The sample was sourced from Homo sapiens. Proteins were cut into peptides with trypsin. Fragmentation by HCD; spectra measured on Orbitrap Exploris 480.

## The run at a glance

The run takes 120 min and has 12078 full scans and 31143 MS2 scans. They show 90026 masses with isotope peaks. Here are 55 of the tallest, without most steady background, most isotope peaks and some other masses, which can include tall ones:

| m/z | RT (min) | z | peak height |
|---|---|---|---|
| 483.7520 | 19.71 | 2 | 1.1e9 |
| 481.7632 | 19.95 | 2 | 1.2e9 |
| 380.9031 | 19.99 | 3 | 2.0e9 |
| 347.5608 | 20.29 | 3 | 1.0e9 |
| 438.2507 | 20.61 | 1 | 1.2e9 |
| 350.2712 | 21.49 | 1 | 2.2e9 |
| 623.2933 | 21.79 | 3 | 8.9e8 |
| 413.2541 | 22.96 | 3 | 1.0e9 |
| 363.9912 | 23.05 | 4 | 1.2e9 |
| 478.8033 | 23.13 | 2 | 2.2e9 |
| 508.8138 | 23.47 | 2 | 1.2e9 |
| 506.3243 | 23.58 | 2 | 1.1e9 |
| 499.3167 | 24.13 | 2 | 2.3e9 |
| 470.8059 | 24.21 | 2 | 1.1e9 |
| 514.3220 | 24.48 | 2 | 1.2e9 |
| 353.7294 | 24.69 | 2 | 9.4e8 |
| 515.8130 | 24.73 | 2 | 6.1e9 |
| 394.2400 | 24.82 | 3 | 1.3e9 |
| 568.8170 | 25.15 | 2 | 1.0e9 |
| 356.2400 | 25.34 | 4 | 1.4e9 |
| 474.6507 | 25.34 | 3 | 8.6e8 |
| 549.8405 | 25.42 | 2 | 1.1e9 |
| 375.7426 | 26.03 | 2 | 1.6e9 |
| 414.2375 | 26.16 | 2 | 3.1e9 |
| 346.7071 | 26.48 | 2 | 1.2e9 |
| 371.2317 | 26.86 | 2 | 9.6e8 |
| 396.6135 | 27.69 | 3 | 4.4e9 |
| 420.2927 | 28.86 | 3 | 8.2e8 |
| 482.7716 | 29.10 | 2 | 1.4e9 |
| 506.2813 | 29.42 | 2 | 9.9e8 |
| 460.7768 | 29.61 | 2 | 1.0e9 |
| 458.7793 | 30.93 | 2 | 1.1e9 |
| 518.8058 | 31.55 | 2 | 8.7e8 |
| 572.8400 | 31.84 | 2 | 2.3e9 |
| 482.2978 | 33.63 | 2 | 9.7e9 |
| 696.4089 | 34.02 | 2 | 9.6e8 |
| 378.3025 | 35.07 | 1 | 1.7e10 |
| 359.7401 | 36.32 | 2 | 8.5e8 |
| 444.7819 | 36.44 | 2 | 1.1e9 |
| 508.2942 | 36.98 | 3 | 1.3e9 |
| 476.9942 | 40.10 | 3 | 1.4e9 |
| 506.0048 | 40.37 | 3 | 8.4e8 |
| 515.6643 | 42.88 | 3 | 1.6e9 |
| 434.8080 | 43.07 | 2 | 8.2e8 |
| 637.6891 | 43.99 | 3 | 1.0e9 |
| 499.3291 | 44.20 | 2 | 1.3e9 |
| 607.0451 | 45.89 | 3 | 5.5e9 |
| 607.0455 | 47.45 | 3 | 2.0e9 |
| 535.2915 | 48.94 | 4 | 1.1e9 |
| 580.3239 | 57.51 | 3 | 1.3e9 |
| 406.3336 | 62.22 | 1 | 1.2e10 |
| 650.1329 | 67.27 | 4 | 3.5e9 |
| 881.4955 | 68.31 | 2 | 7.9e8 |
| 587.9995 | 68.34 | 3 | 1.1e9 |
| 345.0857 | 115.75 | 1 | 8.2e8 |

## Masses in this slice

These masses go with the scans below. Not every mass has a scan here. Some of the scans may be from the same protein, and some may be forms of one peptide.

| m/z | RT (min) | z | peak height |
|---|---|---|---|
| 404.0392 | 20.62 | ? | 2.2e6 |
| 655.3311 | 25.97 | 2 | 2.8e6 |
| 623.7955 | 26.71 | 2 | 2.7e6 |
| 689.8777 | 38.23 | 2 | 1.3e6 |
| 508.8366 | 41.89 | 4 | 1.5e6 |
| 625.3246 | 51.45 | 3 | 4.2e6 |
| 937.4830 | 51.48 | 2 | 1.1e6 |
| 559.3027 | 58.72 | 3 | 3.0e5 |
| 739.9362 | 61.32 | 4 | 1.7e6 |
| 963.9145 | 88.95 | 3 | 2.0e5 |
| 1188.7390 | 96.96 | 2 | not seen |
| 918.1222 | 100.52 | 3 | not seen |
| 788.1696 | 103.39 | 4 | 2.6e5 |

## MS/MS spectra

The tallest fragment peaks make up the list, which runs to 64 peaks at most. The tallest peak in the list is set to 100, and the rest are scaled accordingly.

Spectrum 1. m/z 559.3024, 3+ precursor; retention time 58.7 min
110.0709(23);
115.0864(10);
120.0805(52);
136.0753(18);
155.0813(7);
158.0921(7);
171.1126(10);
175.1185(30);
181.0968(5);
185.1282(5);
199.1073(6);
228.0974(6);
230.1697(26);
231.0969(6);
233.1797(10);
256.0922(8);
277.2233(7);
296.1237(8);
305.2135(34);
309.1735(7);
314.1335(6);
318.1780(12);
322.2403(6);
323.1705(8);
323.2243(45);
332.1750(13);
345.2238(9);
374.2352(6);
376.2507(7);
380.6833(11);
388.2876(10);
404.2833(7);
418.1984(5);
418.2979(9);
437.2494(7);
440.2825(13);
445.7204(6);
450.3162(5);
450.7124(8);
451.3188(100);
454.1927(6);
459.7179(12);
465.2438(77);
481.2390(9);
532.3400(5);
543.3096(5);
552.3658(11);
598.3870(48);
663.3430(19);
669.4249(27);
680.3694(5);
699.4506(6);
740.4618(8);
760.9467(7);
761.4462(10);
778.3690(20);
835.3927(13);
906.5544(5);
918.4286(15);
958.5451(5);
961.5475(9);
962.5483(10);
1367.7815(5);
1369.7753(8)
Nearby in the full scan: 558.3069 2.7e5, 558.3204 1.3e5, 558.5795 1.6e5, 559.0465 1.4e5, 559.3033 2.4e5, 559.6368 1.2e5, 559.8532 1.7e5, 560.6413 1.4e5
Top hit: (tmtpro)-C(cam)PTDGTAAFK(tmtpro) (confidence 99%)
Protein: Latent-transforming growth factor beta-binding protein 3 (LTBP3, Q9NS15)
Ion assignments:
- y1, 451.32
- y2, 598.39
- y3, 669.42
- y4, 740.46
- b1, 465.24
- b3, 663.34
- b4, 778.37
- b5, 835.39
- b6-H2O, 918.43
- a1, 437.25
- internal PT-CO, 171.11
- internal PT-H2O, 181.10
- internal PT, 199.11
- internal PTD-H2O, 296.12
- internal PTD, 314.13
- imm F, 120.08
- intact tag, 305.21

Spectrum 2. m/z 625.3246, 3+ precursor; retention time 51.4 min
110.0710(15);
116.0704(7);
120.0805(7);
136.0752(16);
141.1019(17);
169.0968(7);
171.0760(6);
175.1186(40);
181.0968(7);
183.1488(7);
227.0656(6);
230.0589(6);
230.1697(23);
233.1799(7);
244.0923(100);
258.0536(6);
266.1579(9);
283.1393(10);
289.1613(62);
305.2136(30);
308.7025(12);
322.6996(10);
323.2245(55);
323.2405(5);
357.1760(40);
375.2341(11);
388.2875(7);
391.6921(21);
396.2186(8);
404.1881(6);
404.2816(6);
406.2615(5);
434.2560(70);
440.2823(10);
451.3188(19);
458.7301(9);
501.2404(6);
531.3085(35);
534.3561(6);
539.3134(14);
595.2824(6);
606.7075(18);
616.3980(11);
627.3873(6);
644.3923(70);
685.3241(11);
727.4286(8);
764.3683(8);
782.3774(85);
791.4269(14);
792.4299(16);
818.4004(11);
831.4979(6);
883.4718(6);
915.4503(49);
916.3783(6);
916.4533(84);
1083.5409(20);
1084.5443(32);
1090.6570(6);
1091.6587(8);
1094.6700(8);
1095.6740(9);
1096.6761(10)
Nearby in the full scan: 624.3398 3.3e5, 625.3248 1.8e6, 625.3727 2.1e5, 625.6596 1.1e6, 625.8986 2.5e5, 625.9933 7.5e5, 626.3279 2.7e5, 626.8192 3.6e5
Top hit: (tmtpro)-EPIM(ox)PAPGQEETVR (confidence 99%)
Protein: Lipoma-preferred partner (LPP, Q93052)
Ion assignments:
- y1, 175.12
- y3, 375.23
- y7, 818.40
- y8, 915.45
- y10, 1083.54
- b1, 434.26
- b2, 531.31
- b3, 644.39
- b4, 791.43
- b4-CH4SO, 727.43
- a1, 406.26
- a3, 616.40
- internal PGQ, 283.14
- intact tag, 305.21

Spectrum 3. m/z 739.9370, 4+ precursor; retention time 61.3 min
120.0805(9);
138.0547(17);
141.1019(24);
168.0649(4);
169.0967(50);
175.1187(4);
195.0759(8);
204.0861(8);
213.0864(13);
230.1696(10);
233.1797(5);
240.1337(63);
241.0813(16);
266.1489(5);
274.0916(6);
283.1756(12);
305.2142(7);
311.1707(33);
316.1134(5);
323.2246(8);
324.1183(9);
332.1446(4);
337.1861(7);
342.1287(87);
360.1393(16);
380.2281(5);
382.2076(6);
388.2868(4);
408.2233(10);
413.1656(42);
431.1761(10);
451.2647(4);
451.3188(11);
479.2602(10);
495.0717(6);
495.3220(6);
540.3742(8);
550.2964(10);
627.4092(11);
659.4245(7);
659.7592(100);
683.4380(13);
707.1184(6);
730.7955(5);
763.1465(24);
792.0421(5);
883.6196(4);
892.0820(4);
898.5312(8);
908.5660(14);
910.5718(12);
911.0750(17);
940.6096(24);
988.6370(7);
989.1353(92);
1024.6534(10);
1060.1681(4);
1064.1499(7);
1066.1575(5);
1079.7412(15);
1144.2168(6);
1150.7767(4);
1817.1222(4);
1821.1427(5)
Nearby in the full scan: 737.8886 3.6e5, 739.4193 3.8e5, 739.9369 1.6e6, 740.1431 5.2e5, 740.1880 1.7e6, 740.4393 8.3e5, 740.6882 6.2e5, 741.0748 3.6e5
Top hit: (ac)-SETAPAAPAAAPPAEK(tmtpro)APVK(tmtpro)K(tmtpro) (confidence 99%)
Protein: Histone H1.2 (H1-2, P16403)
Ion assignments:
- y1, 451.32
- y2, 883.62
- y4, 1079.74
- y4 2+, 540.37
- y5, 1150.78
- y6 2+, 792.04
- y8 2+, 892.08
- y9 2+, 940.61
- y9 3+, 627.41
- y10 2+, 989.14
- y10 3+, 659.76
- y11 2+, 1024.65
- y11 3+, 683.44
- y12 2+, 1060.17
- y12 3+, 707.12
- y13 3+, 730.80
- y14 2+, 1144.22
- y14 3+, 763.15
- b3, 360.14
- b4, 431.18
- b2-H2O, 241.08
- b3-H2O, 342.13
- b4-H2O, 413.17
- a3, 332.14
- internal AP-CO, 141.10
- internal AP, 169.10
- internal APA, 240.13
- internal APP, 266.15
- internal APAA, 311.17
- internal PAAP, 337.19
- internal PAAPA, 408.22
- internal PAAPAA, 479.26
- internal PPAEK(tmtpro)A, 898.53
- intact tag, 305.21

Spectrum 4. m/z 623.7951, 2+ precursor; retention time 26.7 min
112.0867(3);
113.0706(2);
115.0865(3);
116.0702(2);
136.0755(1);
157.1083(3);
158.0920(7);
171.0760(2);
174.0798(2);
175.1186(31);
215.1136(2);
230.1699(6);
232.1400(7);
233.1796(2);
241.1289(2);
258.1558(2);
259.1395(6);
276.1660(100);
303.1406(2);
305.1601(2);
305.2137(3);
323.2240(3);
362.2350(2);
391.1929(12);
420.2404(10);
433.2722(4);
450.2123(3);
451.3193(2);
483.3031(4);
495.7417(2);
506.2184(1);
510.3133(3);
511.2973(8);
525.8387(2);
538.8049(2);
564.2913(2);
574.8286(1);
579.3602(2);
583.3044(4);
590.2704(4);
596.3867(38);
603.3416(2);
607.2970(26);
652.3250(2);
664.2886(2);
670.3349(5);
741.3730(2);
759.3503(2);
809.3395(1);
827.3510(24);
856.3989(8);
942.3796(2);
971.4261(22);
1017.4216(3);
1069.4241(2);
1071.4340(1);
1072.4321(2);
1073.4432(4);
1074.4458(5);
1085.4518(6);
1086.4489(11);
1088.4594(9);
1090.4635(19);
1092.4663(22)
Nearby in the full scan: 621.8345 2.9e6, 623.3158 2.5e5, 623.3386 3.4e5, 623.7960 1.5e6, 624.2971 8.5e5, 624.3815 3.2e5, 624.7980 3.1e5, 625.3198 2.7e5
Top hit: (tmtpro)-DYSADDTR (confidence 99%)
Protein: Dystrophin (DMD, P11532)
Ion assignments:
- y1, 175.12
- y2, 276.17
- y3, 391.19
- y4, 506.22
- y6, 664.29
- y7, 827.35
- b1, 420.24
- b2, 583.30
- b3, 670.33
- b4, 741.37
- b5, 856.40
- b6, 971.43
- y1-H2O, 157.11
- y1-NH3, 158.09
- y2-H2O, 258.16
- y2-NH3, 259.14
- y7-H2O, 809.34
- b3-H2O, 652.33
- imm R-NH3, 112.09
- imm Y, 136.08
- intact tag, 305.21

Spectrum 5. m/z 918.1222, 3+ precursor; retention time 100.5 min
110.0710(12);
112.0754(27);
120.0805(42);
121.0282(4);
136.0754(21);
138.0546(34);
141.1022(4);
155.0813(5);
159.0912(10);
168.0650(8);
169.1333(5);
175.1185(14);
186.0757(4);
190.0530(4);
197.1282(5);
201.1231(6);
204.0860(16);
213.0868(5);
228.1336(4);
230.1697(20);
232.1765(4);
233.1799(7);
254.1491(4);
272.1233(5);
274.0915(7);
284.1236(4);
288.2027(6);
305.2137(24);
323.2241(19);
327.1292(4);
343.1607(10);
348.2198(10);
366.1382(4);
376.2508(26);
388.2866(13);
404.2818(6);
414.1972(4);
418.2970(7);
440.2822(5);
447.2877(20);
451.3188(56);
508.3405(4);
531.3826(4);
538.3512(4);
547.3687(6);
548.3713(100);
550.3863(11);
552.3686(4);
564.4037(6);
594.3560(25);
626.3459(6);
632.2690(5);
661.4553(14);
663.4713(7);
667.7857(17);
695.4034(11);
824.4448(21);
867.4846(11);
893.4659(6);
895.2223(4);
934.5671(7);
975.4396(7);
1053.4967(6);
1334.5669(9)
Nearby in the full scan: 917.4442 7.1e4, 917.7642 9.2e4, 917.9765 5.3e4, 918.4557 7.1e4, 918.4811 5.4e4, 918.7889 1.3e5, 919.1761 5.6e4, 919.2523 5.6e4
Top hit: no confident match

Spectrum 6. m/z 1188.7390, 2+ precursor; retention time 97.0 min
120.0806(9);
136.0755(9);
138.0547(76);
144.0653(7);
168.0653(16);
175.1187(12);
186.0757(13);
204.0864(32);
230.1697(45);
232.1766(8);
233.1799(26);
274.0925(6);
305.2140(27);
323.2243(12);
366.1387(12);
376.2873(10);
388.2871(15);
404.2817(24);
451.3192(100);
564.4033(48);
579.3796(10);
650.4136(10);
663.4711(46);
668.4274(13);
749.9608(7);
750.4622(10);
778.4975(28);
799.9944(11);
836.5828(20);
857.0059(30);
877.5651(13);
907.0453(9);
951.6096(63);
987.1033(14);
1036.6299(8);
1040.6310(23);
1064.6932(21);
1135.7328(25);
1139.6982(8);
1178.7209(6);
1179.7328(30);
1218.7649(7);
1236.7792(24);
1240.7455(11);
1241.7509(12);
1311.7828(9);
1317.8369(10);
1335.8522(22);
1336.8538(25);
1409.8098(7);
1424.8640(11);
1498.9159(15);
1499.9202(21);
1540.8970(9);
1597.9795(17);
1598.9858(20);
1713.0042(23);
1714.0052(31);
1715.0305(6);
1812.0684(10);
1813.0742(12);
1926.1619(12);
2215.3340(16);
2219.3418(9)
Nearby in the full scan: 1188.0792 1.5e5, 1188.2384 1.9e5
Top hit: (tmtpro)-VK(tmtpro)DLATVYVDVLK(tmtpro) as its M+1 isotope (confidence 99%)
Protein: Apolipoprotein A-I (APOA1, P02647)
Ion assignments:
- y1, 451.32
- y2, 564.40
- y3, 663.47
- y4, 778.50
- y5, 877.57
- y6, 1040.63
- y7, 1139.70
- y8, 1240.75
- y9, 1311.78
- y10, 1424.86
- b1, 404.28
- b2, 836.58
- b3, 951.61
- b4, 1064.69
- b5, 1135.73
- b6, 1236.78
- b7, 1335.85
- b7 2+, 668.43
- b8, 1498.92
- b8 2+, 749.96
- b9, 1597.98
- b10, 1713.00
- b10 2+, 857.01
- b11, 1812.07
- b6-H2O, 1218.76
- b7-H2O, 1317.84
- a1, 376.29
- p-NH3 2+, 1179.73
- imm Y, 136.08
- intact tag, 305.21
- b8 2+ isotope, 750.46
- y8 isotope, 1241.75
- b7 isotope, 1336.85
- b8 isotope, 1499.92
- b9 isotope, 1598.99
- b10 isotope, 1714.01
- b11 isotope, 1813.07

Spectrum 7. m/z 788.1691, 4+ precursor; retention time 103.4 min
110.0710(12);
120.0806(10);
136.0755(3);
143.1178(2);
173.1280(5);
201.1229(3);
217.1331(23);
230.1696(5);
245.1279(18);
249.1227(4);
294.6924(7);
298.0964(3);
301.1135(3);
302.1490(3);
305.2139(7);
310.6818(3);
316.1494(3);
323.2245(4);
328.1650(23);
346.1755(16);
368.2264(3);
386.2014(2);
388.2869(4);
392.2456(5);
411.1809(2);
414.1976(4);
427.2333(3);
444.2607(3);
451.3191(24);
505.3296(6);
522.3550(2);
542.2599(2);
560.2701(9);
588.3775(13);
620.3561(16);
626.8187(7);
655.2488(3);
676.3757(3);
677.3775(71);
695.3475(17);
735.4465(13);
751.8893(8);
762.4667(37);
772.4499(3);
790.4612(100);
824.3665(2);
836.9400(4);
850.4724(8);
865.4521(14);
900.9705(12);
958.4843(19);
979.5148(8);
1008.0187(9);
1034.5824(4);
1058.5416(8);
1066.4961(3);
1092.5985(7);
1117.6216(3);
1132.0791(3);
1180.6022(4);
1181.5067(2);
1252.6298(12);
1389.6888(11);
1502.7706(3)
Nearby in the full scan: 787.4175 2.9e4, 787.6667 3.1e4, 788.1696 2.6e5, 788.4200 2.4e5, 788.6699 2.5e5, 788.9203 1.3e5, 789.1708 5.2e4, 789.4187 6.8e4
Top hit: (tmtpro)-SLDGIPFTVDAGGLIHC(cam)IEDFHK(tmtpro) (confidence 99%)
Protein: Lipoma-preferred partner (LPP, Q93052)
Ion assignments:
- y1, 451.32
- y2, 588.38
- y2 2+, 294.69
- y3, 735.45
- y3 2+, 368.23
- y4, 850.47
- y5, 979.51
- y6, 1092.60
- y7, 1252.63
- y7 2+, 626.82
- y8, 1389.69
- y8 2+, 695.35
- y9, 1502.77
- y9 2+, 751.89
- y11 2+, 836.94
- y12 2+, 865.45
- y13 2+, 900.97
- y14 2+, 958.48
- y15 2+, 1008.02
- y16 2+, 1058.54
- y17 2+, 1132.08
- y18 2+, 1180.60
- b1, 392.25
- b2, 505.33
- b3, 620.36
- b4, 677.38
- b5, 790.46
- b7, 1034.58
- b5-H2O, 772.45
- b8-H2O, 1117.62
- a5, 762.47
- internal TV-CO, 173.13
- internal TV, 201.12
- internal PF-CO, 217.13
- internal PF, 245.13
- internal FT, 249.12
- internal HC(cam), 298.10
- internal DAGG, 301.11
- internal TVD, 316.15
- internal PFT-H2O, 328.17
- internal PFT, 346.18
- internal IHC(cam), 411.18
- internal PFTVD, 560.27
- imm H, 110.07
- imm F, 120.08
- intact tag, 305.21

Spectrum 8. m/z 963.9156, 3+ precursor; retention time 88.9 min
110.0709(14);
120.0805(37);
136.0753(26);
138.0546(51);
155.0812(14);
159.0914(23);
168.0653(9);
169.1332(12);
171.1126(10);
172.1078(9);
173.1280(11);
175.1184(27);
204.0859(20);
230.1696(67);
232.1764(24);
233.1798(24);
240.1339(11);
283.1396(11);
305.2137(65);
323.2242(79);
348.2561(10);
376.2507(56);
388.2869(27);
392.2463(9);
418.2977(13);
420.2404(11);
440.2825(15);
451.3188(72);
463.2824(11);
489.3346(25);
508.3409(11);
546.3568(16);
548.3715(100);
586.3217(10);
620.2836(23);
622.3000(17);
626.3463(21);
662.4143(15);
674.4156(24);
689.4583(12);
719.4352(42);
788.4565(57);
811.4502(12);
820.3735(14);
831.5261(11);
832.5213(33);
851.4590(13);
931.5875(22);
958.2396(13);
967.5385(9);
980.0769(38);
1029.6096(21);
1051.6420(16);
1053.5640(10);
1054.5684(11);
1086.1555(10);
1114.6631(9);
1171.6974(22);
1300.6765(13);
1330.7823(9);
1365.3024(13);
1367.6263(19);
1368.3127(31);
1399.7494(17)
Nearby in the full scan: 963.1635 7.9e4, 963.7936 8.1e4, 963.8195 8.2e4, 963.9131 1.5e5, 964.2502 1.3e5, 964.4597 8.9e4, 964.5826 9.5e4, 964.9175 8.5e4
Top hit: unknown

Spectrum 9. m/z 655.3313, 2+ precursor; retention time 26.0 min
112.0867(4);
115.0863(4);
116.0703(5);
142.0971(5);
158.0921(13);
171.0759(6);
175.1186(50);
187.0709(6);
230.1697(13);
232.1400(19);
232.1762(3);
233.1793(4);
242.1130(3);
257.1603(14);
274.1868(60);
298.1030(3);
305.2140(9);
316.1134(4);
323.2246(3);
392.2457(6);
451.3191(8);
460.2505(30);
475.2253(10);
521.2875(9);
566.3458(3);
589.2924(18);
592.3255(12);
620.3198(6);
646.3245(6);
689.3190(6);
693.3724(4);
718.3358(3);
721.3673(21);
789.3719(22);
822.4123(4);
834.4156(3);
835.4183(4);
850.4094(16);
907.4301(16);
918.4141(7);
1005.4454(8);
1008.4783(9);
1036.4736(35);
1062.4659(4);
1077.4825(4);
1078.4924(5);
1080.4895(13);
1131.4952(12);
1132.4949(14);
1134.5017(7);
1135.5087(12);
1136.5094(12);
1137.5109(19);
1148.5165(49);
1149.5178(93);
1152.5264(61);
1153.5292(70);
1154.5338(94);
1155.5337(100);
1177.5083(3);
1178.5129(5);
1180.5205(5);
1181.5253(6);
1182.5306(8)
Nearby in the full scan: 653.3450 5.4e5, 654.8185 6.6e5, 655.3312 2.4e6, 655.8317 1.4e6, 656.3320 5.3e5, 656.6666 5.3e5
Top hit: (tmtpro)-SEAEEGEVR (confidence 99%)
Protein: Band 4.1-like protein 1 (EPB41L1, Q9H4G0)
Ion assignments:
- y1, 175.12
- y2, 274.19
- y4, 460.25
- y5, 589.29
- y6, 718.34
- y7, 789.37
- y8, 918.41
- b1, 392.25
- b2, 521.29
- b3, 592.33
- b4, 721.37
- b5, 850.41
- b6, 907.43
- b7, 1036.47
- y1-NH3, 158.09
- y2-NH3, 257.16
- a4, 693.37
- a5, 822.41
- a7, 1008.48
- p-H2O 2+, 646.32
- internal EEG-H2O, 298.10
- internal EEG, 316.11
- imm R-NH3, 112.09
- intact tag, 305.21

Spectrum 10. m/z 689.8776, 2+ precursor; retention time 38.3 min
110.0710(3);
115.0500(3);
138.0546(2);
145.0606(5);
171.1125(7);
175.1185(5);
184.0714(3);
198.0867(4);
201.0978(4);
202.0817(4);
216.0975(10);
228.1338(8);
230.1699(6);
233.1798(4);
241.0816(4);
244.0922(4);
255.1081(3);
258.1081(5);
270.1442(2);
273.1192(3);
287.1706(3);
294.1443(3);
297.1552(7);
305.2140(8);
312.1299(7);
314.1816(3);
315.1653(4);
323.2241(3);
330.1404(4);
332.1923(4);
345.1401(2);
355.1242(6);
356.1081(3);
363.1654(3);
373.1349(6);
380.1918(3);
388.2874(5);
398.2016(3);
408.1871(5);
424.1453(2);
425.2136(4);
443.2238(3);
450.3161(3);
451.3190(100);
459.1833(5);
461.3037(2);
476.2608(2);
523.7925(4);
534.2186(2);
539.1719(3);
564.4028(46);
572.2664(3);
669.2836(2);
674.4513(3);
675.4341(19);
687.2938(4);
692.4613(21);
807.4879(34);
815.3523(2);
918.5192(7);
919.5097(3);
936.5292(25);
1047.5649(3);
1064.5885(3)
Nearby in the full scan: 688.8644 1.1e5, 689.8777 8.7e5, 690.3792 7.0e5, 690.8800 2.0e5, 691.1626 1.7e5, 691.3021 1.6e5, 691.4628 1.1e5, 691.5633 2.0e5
Top hit: LGGSQEDQIK(tmtpro) (confidence 99%)
Protein: Transaldolase (TALDO1, P37837)
Ion assignments:
- y1, 451.32
- y2, 564.40
- y3, 692.46
- y4, 807.49
- y5, 936.53
- y6, 1064.59
- b2, 171.11
- b3, 228.13
- b4, 315.17
- b5, 443.22
- b6, 572.27
- b7, 687.29
- b8, 815.35
- y3-H2O, 674.45
- y3-NH3, 675.43
- y5-H2O, 918.52
- y5-NH3, 919.51
- y6-NH3, 1047.56
- y6-H2O 2+, 523.79
- b4-H2O, 297.16
- b5-H2O, 425.21
- b7-H2O, 669.28
- a4, 287.17
- internal GG, 115.05
- internal GS, 145.06
- internal GGS-H2O, 184.07
- internal SQ-H2O, 198.09
- internal GGS, 202.08
- internal SQ, 216.10
- internal DQ, 244.09
- internal GSQ-H2O, 255.11
- internal QE, 258.11
- internal GSQ, 273.12
- internal GGSQ, 330.14
- internal SQE, 345.14
- internal QED-H2O, 355.12
- internal QED, 373.13
- intact tag, 305.21

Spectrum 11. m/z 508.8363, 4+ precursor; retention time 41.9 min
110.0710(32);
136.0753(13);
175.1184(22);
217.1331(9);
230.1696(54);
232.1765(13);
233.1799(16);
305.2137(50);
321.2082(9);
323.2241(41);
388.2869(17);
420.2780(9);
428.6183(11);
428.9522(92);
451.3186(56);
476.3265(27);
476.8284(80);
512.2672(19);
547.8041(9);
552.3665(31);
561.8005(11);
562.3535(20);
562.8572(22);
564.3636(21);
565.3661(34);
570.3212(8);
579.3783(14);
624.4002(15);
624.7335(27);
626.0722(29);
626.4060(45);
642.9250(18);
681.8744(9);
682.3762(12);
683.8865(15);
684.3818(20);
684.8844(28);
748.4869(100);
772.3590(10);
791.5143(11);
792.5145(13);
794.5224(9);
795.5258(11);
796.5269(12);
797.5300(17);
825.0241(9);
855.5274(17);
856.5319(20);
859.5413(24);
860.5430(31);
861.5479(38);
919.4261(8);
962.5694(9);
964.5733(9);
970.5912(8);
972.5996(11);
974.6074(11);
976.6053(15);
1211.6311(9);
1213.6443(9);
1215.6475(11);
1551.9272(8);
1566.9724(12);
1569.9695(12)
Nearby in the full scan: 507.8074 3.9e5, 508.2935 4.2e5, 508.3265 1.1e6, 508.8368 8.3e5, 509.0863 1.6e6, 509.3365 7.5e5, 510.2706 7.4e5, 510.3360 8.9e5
Top hit: (tmtpro)-K(tmtpro)K(tmtpro)DPVTK(tmtpro) (confidence 80%)
Protein: Oxysterol-binding protein 1 (OSBP, P22059), if the peptide is right
Ion assignments:
- y1, 451.32
- y2, 552.37
- y4, 748.49
- b3 2+, 642.93
- b3 3+, 428.95
- b6 2+, 791.51
- intact tag, 305.21

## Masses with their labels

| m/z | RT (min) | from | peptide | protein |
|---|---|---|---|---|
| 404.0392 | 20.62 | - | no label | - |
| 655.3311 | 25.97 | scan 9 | (tmtpro)-SEAEEGEVR | EPB41L1 |
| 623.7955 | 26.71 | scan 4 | (tmtpro)-DYSADDTR | DMD |
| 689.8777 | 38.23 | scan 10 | LGGSQEDQIK(tmtpro) | TALDO1 |
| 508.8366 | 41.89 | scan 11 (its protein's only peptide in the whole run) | (tmtpro)-K(tmtpro)K(tmtpro)DPVTK(tmtpro) (uncertain) | OSBP, if the peptide is right (rests on one peptide) |
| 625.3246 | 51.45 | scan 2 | (tmtpro)-EPIM(ox)PAPGQEETVR | LPP |
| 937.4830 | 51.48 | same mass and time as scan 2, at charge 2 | (tmtpro)-EPIM(ox)PAPGQEETVR | LPP |
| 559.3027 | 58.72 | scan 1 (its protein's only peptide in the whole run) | (tmtpro)-C(cam)PTDGTAAFK(tmtpro) | LTBP3 (rests on one peptide) |
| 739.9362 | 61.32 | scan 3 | (ac)-SETAPAAPAAAPPAEK(tmtpro)APVK(tmtpro)K(tmtpro) | H1-2 |
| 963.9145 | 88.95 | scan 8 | no label | - |
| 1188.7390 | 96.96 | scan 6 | (tmtpro)-VK(tmtpro)DLATVYVDVLK(tmtpro) as its M+1 isotope | APOA1 |
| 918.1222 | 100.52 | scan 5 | no label | - |
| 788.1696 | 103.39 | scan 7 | (tmtpro)-SLDGIPFTVDAGGLIHC(cam)IEDFHK(tmtpro) | LPP |

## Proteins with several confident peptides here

- Scans 2 and 7: 2 peptides of Lipoma-preferred partner (LPP, Q93052). These scans cover residues 508-530 and 541-554 of its 612 residues.